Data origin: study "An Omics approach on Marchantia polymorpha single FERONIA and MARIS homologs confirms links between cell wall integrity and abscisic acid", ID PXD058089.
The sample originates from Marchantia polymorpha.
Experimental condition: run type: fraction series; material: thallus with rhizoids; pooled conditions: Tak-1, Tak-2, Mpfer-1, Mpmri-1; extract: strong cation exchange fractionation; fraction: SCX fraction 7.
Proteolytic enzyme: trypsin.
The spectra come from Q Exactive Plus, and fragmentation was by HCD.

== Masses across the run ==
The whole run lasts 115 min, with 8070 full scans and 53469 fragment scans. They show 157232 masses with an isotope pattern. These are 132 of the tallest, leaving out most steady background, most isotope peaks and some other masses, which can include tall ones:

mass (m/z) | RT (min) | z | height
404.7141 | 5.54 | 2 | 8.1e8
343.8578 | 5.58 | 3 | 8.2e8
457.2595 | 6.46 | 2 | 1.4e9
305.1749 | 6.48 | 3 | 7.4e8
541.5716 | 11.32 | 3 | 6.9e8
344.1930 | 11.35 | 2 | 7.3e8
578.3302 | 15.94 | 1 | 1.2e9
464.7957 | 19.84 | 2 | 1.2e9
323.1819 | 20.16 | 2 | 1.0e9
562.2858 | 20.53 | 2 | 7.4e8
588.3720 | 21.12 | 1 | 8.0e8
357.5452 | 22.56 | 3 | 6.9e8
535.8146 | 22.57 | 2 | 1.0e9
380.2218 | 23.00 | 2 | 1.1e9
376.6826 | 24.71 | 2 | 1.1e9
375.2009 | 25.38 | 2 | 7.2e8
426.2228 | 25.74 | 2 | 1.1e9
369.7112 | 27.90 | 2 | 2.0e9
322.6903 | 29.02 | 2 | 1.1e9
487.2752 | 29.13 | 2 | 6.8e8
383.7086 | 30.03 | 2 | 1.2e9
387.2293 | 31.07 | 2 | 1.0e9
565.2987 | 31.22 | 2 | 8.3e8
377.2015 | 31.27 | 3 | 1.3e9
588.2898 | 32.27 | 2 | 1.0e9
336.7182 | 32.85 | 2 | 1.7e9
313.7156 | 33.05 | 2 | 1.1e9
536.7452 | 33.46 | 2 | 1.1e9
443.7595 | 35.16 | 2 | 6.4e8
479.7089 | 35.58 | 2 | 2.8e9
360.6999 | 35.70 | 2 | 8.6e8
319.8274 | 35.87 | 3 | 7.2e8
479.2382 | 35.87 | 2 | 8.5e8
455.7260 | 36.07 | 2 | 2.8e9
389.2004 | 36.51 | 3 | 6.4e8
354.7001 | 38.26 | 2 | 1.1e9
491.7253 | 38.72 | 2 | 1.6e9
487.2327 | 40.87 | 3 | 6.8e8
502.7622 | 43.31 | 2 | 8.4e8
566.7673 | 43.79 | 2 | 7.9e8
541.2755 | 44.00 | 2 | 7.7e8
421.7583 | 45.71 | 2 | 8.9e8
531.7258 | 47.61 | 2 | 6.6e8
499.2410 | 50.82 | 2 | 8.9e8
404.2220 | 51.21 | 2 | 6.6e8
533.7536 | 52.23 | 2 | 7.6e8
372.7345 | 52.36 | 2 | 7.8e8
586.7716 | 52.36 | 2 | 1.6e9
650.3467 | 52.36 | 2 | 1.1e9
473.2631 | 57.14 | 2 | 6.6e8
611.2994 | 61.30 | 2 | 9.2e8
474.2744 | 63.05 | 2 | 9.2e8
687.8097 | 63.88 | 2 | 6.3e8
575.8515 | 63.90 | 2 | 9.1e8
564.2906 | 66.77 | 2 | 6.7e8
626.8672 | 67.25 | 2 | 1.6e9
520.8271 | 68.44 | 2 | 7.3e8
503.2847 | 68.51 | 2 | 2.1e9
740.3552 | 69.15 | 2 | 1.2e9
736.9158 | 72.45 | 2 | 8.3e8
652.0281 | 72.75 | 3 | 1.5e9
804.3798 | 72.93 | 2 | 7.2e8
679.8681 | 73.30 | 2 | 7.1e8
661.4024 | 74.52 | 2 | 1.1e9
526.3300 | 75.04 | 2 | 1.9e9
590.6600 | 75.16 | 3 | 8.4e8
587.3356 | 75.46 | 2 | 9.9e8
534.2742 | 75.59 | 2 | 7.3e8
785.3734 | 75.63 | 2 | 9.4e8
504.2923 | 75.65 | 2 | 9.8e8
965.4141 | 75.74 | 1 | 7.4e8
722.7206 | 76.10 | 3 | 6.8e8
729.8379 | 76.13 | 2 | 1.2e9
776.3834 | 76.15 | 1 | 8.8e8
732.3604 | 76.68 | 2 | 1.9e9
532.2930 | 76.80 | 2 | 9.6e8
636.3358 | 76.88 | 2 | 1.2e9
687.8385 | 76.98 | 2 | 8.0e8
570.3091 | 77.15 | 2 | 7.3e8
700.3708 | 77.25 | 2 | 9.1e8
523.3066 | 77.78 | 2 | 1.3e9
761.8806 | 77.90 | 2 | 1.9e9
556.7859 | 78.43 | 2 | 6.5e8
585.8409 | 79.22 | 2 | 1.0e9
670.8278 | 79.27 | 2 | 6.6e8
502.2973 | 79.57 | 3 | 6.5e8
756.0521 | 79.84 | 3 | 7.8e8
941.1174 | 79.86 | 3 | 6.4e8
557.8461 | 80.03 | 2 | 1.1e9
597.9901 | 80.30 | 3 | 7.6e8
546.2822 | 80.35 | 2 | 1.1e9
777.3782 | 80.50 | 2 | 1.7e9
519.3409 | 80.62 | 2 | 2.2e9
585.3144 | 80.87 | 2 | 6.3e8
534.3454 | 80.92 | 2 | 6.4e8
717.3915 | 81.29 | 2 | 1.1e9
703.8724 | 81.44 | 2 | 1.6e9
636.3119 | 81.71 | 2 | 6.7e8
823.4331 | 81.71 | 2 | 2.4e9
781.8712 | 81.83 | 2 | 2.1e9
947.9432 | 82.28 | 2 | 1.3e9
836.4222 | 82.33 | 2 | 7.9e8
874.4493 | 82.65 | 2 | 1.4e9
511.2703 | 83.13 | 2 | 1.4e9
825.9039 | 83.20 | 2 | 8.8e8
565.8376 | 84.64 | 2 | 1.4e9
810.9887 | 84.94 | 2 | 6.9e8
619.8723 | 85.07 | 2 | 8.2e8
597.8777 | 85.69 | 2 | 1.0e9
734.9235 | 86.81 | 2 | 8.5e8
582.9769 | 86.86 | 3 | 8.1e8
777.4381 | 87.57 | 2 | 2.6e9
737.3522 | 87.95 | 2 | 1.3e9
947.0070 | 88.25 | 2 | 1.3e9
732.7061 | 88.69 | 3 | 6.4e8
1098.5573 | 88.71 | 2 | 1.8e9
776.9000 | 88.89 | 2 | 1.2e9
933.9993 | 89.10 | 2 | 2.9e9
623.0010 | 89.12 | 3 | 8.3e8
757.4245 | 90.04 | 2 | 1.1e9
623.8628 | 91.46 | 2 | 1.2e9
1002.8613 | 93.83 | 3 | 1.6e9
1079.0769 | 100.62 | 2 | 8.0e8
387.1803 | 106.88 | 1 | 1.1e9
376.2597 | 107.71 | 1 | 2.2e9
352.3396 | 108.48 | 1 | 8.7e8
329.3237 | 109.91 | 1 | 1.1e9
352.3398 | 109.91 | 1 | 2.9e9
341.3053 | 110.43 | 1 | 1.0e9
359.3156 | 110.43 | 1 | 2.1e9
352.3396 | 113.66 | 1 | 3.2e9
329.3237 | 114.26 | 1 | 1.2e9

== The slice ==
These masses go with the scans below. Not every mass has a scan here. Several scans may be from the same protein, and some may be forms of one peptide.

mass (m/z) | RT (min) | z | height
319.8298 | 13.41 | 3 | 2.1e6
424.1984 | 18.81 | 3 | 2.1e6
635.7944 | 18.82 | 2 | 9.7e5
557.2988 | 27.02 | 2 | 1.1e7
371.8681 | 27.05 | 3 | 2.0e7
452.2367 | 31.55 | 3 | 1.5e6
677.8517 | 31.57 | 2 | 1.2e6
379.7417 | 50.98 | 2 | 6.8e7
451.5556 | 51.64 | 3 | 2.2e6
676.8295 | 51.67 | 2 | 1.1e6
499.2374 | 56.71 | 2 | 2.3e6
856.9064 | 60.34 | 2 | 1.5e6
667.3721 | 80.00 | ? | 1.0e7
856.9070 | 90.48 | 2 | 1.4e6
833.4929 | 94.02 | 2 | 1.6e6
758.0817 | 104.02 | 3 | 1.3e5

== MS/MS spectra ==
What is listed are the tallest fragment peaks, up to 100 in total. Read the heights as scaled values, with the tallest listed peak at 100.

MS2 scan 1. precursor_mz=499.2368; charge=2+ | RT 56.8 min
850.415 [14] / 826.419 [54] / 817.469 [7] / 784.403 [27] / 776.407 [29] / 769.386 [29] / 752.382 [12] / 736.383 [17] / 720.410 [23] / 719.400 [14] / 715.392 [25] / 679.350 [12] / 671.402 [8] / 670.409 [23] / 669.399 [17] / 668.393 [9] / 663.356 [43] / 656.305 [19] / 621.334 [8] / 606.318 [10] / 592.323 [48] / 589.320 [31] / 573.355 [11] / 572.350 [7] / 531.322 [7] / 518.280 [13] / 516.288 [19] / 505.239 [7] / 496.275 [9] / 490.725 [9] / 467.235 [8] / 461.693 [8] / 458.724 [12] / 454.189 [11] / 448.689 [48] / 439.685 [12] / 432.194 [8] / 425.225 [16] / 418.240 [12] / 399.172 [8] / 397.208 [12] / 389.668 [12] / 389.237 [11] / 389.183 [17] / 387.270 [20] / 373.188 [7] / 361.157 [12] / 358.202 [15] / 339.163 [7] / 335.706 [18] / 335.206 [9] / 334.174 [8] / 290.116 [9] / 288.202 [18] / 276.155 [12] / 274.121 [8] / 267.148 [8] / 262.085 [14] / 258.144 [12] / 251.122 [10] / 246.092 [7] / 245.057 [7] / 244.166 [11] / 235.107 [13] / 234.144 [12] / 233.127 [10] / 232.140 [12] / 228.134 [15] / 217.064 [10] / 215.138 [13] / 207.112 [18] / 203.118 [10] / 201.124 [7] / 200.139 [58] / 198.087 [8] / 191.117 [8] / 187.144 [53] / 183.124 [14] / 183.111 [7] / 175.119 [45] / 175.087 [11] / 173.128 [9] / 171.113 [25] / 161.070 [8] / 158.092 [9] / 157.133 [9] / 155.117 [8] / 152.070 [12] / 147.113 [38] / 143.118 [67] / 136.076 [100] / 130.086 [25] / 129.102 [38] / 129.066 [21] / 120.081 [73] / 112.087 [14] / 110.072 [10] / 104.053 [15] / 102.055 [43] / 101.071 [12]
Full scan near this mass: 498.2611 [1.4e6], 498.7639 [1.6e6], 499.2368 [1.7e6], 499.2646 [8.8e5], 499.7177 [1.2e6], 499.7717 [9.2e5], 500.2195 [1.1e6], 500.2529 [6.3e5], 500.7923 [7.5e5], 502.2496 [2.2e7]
Assignment: M(ox)NFAEIEK, probability 0.99
Protein: dihydrolipoyllysine-residue succinyltransferase (AXG93_3426s1290, A0A176VF59)
What each peak is: 147.11: y(1) | 276.16: y(2) | 389.24: y(3) | 518.28: y(4) | 589.32: y(5) | 736.38: y(6) | 850.42: y(7) | 262.09: b(2) | 129.10: y(1)-H2O | 130.09: y(1)-NH3 | 258.14: y(2)-H2O | 198.09: b(2)-CH4SO | 245.06: b(2)-NH3 | 467.24: precursor-CH4SO 2+ | 490.73: precursor-NH3 2+ | 102.06: immonium E | 104.05: immonium M | 120.08: immonium F
Looks chimeric with: NLLC(cam)VYSK, charge 2, m/z 498.76; its peaks: 228.13: b(2) | 234.14: y(2) | 397.21: y(3) | 496.28: y(4) | 656.31: y(5) | 769.39: y(6)

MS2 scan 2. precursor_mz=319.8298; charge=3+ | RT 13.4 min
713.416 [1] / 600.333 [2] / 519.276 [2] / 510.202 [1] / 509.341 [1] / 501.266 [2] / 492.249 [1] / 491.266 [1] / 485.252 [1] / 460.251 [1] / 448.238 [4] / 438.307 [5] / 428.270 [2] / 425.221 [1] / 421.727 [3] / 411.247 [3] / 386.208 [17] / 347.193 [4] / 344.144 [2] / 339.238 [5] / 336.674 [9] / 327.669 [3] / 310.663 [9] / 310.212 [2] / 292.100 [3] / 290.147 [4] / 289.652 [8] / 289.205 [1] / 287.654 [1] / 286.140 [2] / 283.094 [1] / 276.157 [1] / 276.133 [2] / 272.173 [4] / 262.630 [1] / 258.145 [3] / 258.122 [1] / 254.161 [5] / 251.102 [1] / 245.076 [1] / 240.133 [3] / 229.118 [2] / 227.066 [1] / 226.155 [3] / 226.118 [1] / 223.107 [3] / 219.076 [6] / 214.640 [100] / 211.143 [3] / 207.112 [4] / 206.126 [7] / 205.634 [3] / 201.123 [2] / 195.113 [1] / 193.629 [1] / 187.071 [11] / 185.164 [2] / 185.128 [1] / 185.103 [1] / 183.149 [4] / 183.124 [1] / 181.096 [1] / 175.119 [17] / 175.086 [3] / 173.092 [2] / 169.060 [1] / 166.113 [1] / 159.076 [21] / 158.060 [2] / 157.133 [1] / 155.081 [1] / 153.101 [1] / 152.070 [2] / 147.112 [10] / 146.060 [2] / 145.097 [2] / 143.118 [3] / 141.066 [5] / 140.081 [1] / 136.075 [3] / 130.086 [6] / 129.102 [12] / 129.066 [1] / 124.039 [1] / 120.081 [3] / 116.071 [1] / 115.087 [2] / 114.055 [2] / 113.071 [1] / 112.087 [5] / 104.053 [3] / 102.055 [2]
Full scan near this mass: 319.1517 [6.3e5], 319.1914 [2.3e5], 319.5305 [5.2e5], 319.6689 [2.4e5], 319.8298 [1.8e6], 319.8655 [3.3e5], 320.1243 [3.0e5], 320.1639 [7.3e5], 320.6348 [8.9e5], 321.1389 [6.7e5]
Assignment: DAVEDPRR, probability 0.99
Protein: dihydrolipoyllysine-residue succinyltransferase (AXG93_3426s1290, A0A176VF59)
What each peak is: 175.12: y(1) | 166.11: y(2) 2+ | 428.27: y(3) | 214.64: y(3) 2+ | 336.67: y(5) 2+ | 386.21: y(6) 2+ | 421.73: y(7) 2+ | 187.07: b(2) | 286.14: b(3) | 411.25: y(3)-NH3 | 206.13: y(3)-NH3 2+ | 327.67: y(5)-H2O 2+ | 169.06: b(2)-H2O | 159.08: a(2) | 258.15: a(3) | 201.12: internal VE-CO | 227.07: internal ED-H2O | 229.12: internal VE | 245.08: internal ED | 254.16: internal PR | 344.14: internal VED | 102.06: immonium E | 112.09: immonium R-NH3

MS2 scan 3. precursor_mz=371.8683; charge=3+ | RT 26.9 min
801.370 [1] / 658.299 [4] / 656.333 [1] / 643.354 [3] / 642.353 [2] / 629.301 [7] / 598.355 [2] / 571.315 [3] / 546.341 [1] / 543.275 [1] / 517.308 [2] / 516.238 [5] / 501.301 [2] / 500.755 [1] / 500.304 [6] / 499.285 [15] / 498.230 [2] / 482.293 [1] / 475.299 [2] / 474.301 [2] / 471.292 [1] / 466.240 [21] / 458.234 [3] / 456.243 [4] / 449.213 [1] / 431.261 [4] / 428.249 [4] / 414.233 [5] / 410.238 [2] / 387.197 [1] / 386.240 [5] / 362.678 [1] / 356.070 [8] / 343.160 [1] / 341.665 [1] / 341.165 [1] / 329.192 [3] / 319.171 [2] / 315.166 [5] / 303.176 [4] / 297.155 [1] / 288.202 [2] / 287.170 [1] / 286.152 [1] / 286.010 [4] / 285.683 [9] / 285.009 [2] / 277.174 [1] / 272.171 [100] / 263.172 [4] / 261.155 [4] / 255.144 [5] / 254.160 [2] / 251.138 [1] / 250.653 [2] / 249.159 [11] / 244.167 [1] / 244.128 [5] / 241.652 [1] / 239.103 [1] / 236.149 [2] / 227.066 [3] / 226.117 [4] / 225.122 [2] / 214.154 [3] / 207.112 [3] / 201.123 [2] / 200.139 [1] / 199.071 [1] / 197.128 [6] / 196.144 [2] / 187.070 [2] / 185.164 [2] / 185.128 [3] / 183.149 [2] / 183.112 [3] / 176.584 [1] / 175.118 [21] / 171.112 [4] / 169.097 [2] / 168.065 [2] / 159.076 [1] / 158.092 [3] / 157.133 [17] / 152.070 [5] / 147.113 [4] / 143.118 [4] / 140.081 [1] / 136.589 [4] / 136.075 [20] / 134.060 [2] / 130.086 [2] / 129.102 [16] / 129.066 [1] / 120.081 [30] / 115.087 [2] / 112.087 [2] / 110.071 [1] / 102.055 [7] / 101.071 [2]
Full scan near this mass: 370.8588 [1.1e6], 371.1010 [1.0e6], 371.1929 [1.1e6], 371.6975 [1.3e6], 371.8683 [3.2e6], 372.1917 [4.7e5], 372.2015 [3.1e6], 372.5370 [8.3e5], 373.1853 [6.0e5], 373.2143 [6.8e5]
Assignment: AIKDAVEDPR, probability 0.99
Protein: dihydrolipoyllysine-residue succinyltransferase (AXG93_3426s1290, A0A176VF59)
What each peak is: 175.12: y(1) | 272.17: y(2) | 136.59: y(2) 2+ | 387.20: y(3) | 516.24: y(4) | 801.37: y(7) | 185.13: b(2) | 428.25: b(4) | 499.29: b(5) | 598.36: b(6) | 158.09: y(1)-NH3 | 254.16: y(2)-H2O | 255.14: y(2)-NH3 | 498.23: y(4)-H2O | 410.24: b(4)-H2O | 157.13: a(2) | 471.29: a(5) | 315.17: internal KDA | 414.23: internal KDAV | 102.06: immonium E | 112.09: immonium R-NH3

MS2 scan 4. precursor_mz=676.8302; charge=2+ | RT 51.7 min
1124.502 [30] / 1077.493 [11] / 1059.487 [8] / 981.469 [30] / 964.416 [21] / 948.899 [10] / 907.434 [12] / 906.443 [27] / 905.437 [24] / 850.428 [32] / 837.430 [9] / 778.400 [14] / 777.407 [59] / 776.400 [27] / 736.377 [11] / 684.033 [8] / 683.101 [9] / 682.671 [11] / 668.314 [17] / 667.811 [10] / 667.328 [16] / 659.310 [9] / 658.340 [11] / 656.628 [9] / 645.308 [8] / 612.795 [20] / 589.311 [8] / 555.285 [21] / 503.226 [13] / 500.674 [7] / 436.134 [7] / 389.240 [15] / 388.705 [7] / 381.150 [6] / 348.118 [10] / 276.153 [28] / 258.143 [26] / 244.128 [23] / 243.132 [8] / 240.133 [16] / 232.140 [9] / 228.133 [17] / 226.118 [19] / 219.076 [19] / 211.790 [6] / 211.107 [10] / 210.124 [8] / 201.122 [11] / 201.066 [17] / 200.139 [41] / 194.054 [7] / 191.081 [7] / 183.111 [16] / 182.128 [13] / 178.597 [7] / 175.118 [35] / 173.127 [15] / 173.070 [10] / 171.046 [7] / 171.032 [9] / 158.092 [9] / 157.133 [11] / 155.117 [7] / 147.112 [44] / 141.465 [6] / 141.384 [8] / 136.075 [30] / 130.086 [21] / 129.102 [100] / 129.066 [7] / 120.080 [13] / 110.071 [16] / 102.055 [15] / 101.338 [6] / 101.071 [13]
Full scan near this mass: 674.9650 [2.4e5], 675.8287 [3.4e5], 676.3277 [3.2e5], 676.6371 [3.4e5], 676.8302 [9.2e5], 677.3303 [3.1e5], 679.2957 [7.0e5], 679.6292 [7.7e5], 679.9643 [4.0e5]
Relative to scan 1, this peptide measures about 355.19 Da heavier. Recurring here: scan 1's y(1), y(2), y(3), y(5), y(6) and y(7).
Assignment: GADKMNFAEIEK, probability 0.99
Protein: dihydrolipoyllysine-residue succinyltransferase (AXG93_3426s1290, A0A176VF59)
What each peak is: 147.11: y(1) | 276.15: y(2) | 389.24: y(3) | 589.31: y(5) | 736.38: y(6) | 850.43: y(7) | 981.47: y(8) | 555.29: y(9) 2+ | 612.80: y(10) 2+ | 129.07: b(2) | 503.23: b(5) | 964.42: b(9) | 1077.49: b(10) | 129.10: y(1)-H2O | 130.09: y(1)-NH3 | 258.14: y(2)-H2O | 1059.49: b(10)-H2O | 101.07: a(2) | 668.31: precursor-NH3 2+ | 102.06: immonium E | 120.08: immonium F

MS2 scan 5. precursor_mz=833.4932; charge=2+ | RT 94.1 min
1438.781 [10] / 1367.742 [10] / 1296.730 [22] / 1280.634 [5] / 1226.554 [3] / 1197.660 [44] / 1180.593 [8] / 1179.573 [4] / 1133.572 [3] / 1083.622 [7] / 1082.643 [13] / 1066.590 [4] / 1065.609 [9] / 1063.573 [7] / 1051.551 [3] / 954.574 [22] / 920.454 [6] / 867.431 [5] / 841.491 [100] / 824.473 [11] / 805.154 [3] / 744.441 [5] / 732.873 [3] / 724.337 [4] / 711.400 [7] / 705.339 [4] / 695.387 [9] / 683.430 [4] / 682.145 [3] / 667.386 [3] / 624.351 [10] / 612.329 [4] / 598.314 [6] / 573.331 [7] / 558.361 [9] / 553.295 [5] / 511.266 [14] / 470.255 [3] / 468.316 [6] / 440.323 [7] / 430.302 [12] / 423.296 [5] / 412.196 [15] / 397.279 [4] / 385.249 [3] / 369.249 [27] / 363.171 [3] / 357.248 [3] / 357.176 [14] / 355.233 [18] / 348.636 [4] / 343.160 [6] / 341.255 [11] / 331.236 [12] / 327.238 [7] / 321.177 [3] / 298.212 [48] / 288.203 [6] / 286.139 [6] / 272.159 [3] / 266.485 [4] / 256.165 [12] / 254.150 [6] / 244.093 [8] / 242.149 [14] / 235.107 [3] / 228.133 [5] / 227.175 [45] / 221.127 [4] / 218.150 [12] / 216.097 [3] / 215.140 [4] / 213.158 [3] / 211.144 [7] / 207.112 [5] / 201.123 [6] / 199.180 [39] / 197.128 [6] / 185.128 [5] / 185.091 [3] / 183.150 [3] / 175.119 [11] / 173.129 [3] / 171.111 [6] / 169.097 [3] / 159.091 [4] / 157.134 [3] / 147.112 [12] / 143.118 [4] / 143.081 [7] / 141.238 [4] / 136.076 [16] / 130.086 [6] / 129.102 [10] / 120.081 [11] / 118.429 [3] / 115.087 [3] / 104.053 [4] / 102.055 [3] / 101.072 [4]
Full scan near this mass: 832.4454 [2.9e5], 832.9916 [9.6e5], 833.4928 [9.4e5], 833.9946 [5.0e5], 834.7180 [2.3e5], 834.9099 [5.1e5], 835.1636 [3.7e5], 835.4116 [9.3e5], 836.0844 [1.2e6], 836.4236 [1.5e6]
Assignment: no confident match

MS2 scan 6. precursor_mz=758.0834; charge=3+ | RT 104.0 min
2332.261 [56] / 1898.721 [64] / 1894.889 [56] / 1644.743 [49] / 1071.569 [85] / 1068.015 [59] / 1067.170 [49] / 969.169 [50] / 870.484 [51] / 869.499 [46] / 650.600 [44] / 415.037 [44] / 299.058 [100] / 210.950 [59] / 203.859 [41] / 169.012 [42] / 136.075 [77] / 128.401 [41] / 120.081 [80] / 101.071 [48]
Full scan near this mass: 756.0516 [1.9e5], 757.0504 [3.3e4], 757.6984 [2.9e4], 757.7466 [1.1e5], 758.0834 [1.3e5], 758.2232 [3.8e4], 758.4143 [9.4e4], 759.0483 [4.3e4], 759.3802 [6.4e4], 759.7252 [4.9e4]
Assignment: unknown

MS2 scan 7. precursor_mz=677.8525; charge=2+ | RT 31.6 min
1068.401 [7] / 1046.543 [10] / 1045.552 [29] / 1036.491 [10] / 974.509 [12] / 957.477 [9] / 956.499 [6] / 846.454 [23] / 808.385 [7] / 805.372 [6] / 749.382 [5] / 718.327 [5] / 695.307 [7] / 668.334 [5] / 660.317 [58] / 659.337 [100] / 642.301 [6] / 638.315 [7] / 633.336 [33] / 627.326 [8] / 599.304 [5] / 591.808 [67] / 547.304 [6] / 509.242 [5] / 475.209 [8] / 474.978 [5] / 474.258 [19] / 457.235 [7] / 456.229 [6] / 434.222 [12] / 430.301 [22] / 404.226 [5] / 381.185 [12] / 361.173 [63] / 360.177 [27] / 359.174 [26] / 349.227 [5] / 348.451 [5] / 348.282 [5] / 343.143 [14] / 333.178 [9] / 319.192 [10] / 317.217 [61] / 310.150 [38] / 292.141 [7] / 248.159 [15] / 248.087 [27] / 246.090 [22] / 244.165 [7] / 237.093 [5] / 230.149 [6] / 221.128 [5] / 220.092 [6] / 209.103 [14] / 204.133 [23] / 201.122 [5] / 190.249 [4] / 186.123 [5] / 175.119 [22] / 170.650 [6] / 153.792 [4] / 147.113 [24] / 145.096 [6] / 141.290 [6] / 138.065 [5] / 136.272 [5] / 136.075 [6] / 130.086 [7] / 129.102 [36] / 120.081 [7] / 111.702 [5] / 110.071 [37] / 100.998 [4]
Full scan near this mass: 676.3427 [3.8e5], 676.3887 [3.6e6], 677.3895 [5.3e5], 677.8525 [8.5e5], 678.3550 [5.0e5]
Assignment: TAHAQGELLDATK, probability 0.99
Protein: Uncharacterized protein (AXG93_900s1020, A0A176W237)
What each peak is: 147.11: y(1) | 248.16: y(2) | 319.19: y(3) | 434.22: y(4) | 547.30: y(5) | 846.45: y(8) | 974.51: y(9) | 1045.55: y(10) | 591.81: y(11) 2+ | 627.33: y(12) 2+ | 310.15: b(3) | 381.19: b(4) | 509.24: b(5) | 695.31: b(7) | 808.39: b(8) | 1036.49: b(10) | 129.10: y(1)-H2O | 130.09: y(1)-NH3 | 230.15: y(2)-H2O | 956.50: y(9)-H2O | 957.48: y(9)-NH3 | 292.14: b(3)-H2O | 145.10: a(2) | 110.07: immonium H

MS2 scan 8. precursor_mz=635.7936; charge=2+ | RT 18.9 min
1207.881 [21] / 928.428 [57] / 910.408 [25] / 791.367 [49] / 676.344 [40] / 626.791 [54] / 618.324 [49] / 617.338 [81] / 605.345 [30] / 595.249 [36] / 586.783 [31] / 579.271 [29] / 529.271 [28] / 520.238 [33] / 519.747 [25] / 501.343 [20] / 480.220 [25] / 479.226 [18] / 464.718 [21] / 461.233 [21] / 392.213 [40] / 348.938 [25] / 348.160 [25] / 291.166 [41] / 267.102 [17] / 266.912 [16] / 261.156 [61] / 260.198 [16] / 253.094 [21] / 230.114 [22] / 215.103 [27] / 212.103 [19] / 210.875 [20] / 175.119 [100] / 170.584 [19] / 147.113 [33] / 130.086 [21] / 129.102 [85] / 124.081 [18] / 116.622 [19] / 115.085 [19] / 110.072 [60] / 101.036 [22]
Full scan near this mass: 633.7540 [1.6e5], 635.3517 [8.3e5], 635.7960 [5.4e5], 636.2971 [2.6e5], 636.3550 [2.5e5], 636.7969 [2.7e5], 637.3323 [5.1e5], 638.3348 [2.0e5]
Assignment: (ac)-ATQHDFHTGSK, probability 0.99
Protein: Uncharacterized protein (AXG93_900s1020, A0A176W237)
What each peak is: 147.11: y(1) | 291.17: y(3) | 392.21: y(4) | 529.27: y(5) | 676.34: y(6) | 791.37: y(7) | 928.43: y(8) | 464.72: y(8) 2+ | 579.27: y(10) 2+ | 215.10: b(2) | 480.22: b(4) | 595.25: b(5) | 129.10: y(1)-H2O | 130.09: y(1)-NH3 | 910.41: y(8)-H2O | 519.75: y(9)-H2O 2+ | 520.24: y(9)-NH3 2+ | 626.79: precursor-H2O 2+ | 212.10: internal TQ-H2O | 230.11: internal TQ | 253.09: internal HD | 110.07: immonium H

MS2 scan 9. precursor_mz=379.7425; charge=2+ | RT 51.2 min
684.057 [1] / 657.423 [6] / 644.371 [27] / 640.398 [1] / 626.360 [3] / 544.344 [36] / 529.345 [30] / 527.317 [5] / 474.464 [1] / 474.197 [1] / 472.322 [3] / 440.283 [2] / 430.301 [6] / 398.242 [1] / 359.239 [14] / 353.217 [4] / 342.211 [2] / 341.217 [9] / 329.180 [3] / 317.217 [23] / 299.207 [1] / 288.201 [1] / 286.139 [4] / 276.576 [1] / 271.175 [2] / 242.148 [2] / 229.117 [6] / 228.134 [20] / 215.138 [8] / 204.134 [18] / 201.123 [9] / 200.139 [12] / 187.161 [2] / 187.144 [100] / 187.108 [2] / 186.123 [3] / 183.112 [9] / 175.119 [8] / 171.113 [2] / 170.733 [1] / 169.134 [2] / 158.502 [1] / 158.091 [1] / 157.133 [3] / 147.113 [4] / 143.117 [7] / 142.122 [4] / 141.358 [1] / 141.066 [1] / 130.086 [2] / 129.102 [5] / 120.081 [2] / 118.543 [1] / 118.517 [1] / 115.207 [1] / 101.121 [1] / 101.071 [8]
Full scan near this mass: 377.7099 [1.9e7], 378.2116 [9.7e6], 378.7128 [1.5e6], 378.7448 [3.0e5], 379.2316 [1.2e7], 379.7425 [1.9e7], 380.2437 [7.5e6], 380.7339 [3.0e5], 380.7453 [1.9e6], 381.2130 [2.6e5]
Assignment: TINILGK, probability 0.99
Protein: dihydrolipoyllysine-residue succinyltransferase (AXG93_3426s1290, A0A176VF59)
What each peak is: 147.11: y(1) | 204.13: y(2) | 317.22: y(3) | 430.30: y(4) | 544.34: y(5) | 657.42: y(6) | 215.14: b(2) | 329.18: b(3) | 129.10: y(1)-H2O | 130.09: y(1)-NH3 | 186.12: y(2)-H2O | 187.11: y(2)-NH3 | 299.21: y(3)-H2O | 527.32: y(5)-NH3 | 640.40: y(6)-NH3 | 187.14: a(2) | 143.12: internal LG-CO | 171.11: internal LG | 200.14: internal IN-CO | 228.13: internal IN | 341.22: internal INI

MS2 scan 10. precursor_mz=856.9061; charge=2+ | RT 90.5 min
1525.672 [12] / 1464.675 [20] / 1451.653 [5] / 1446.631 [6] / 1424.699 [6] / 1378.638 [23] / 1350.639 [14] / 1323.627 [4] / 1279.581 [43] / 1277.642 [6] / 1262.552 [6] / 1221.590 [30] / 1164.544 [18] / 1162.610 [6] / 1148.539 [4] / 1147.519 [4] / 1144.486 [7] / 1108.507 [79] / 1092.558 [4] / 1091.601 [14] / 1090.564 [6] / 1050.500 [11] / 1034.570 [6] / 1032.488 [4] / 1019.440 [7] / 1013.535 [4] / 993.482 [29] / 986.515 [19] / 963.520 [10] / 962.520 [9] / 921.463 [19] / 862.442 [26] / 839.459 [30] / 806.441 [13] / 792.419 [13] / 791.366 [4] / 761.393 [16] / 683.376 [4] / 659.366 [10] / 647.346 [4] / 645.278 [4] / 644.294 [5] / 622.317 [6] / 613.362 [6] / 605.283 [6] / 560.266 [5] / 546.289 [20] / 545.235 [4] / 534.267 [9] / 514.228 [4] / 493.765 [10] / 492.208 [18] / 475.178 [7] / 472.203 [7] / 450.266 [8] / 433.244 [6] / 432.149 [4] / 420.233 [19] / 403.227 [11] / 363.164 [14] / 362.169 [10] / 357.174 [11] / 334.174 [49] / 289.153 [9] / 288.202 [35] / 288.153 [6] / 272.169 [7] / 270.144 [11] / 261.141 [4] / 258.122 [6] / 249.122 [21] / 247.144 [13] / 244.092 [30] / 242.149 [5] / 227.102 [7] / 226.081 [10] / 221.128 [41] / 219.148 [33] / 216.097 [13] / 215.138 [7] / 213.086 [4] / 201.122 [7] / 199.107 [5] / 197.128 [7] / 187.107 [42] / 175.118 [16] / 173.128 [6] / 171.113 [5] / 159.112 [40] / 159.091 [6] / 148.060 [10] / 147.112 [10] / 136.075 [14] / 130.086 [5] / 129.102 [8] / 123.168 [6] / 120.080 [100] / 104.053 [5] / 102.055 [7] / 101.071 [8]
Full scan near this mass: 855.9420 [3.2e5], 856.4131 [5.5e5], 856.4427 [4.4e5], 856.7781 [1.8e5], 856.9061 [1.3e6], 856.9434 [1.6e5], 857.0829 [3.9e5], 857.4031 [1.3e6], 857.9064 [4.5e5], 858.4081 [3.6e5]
Assignment: TFNEIDMTNLMDLR, probability 0.99
Protein: dihydrolipoyllysine-residue succinyltransferase (AXG93_3426s1290, A0A176VF59)
What each peak is: 175.12: y(1) | 288.20: y(2) | 403.23: y(3) | 534.27: y(4) | 647.35: y(5) | 761.39: y(6) | 862.44: y(7) | 993.48: y(8) | 1108.51: y(9) | 1221.59: y(10) | 1350.64: y(11) | 1464.68: y(12) | 249.12: b(2) | 363.16: b(3) | 492.21: b(4) | 475.18: b(4)-NH3 | 221.13: a(2) | 357.17: internal NEI | 472.20: internal NEID | 102.06: immonium E | 104.05: immonium M | 120.08: immonium F

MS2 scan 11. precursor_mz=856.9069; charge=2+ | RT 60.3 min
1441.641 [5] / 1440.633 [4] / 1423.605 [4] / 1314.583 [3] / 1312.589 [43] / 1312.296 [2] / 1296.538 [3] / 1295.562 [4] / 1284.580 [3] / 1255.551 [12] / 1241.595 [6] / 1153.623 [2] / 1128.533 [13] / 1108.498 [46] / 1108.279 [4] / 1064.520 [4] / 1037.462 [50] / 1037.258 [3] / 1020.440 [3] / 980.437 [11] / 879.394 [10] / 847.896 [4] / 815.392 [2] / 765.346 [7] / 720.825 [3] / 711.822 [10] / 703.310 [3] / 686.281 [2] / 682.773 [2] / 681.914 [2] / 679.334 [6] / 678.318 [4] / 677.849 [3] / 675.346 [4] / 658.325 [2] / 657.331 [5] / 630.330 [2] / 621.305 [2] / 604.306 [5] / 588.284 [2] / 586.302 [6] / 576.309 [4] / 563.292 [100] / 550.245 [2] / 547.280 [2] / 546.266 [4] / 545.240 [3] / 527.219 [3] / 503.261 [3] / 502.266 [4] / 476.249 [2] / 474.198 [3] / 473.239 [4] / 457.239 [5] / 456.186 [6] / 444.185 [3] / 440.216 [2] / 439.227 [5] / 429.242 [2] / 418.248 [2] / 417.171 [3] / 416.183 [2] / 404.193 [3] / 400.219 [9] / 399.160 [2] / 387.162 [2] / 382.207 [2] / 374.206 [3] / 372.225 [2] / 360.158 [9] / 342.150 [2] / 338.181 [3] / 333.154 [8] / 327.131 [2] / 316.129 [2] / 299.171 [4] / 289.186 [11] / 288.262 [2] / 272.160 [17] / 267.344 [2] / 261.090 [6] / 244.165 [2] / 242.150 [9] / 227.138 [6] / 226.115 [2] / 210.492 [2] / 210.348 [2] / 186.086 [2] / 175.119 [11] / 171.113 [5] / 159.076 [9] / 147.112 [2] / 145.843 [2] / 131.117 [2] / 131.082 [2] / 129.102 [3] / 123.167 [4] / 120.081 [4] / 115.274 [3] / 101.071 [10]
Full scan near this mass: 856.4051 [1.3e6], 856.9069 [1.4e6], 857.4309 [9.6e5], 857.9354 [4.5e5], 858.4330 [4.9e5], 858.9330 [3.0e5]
Assignment: TGLQGFAGTNSDPQYR with an M+1 precursor, probability 0.99
Protein: Magnesium-dependent phosphatase-1 (AXG93_3102s1500, A0A176W9G6)
What each peak is: 175.12: y(1) | 338.18: y(2) | 563.29: y(4) | 678.32: y(5) | 765.35: y(6) | 879.39: y(7) | 980.44: y(8) | 1037.46: y(9) | 1108.50: y(10) | 1312.59: y(12) | 1440.63: y(13) | 720.83: y(13) 2+ | 159.08: b(2) | 272.16: b(3) | 400.22: b(4) | 457.24: b(5) | 604.31: b(6) | 675.35: b(7) | 546.27: y(4)-NH3 | 1020.44: y(9)-NH3 | 1295.56: y(12)-NH3 | 1423.61: y(13)-NH3 | 711.82: y(13)-H2O 2+ | 382.21: b(4)-H2O | 439.23: b(5)-H2O | 440.22: b(5)-NH3 | 586.30: b(6)-H2O | 657.33: b(7)-H2O | 131.08: a(2) | 244.17: a(3) | 372.23: a(4) | 429.24: a(5) | 576.31: a(6) | 847.90: precursor-NH3 2+ | 171.11: internal GL | 186.09: internal QG | 242.15: internal LQ | 299.17: internal GLQ | 333.15: internal QGF | 404.19: internal QGFA | 101.07: immonium Q | 120.08: immonium F | 1441.64: y(13) M+1

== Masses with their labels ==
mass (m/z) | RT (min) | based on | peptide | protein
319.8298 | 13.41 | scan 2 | DAVEDPRR | dihydrolipoyllysine-residue succinyltransferase (A0A176VF59)
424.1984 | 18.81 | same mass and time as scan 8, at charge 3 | (ac)-ATQHDFHTGSK | Uncharacterized protein (A0A176W237)
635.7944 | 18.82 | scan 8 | (ac)-ATQHDFHTGSK | Uncharacterized protein (A0A176W237)
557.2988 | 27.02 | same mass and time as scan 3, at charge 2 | AIKDAVEDPR | dihydrolipoyllysine-residue succinyltransferase (A0A176VF59)
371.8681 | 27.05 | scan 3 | AIKDAVEDPR | dihydrolipoyllysine-residue succinyltransferase (A0A176VF59)
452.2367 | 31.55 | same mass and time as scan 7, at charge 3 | TAHAQGELLDATK | Uncharacterized protein (A0A176W237)
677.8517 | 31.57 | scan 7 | TAHAQGELLDATK | Uncharacterized protein (A0A176W237)
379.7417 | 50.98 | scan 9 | TINILGK | dihydrolipoyllysine-residue succinyltransferase (A0A176VF59)
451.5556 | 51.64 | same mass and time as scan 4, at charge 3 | GADKMNFAEIEK | dihydrolipoyllysine-residue succinyltransferase (A0A176VF59)
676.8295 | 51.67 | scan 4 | GADKMNFAEIEK | dihydrolipoyllysine-residue succinyltransferase (A0A176VF59)
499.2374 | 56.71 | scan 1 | M(ox)NFAEIEK | dihydrolipoyllysine-residue succinyltransferase (A0A176VF59)
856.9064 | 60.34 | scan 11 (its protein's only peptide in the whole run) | TGLQGFAGTNSDPQYR with an M+1 precursor | Magnesium-dependent phosphatase-1 (A0A176W9G6) (rests on one peptide)
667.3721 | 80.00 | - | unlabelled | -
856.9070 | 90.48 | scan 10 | TFNEIDMTNLMDLR | dihydrolipoyllysine-residue succinyltransferase (A0A176VF59)
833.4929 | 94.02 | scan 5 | unlabelled | -
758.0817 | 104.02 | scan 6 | unlabelled | -

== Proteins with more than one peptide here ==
- Scans 1, 2, 3, 4, 9 and 10: 6 peptides of dihydrolipoyllysine-residue succinyltransferase (AXG93_3426s1290, A0A176VF59). These scans cover residues 267-280, 349-367 and 453-463 of its 468 residues.
- Scans 7 and 8: 2 peptides of Uncharacterized protein (AXG93_900s1020, A0A176W237). These scans cover residues 2-25 of its 95 residues.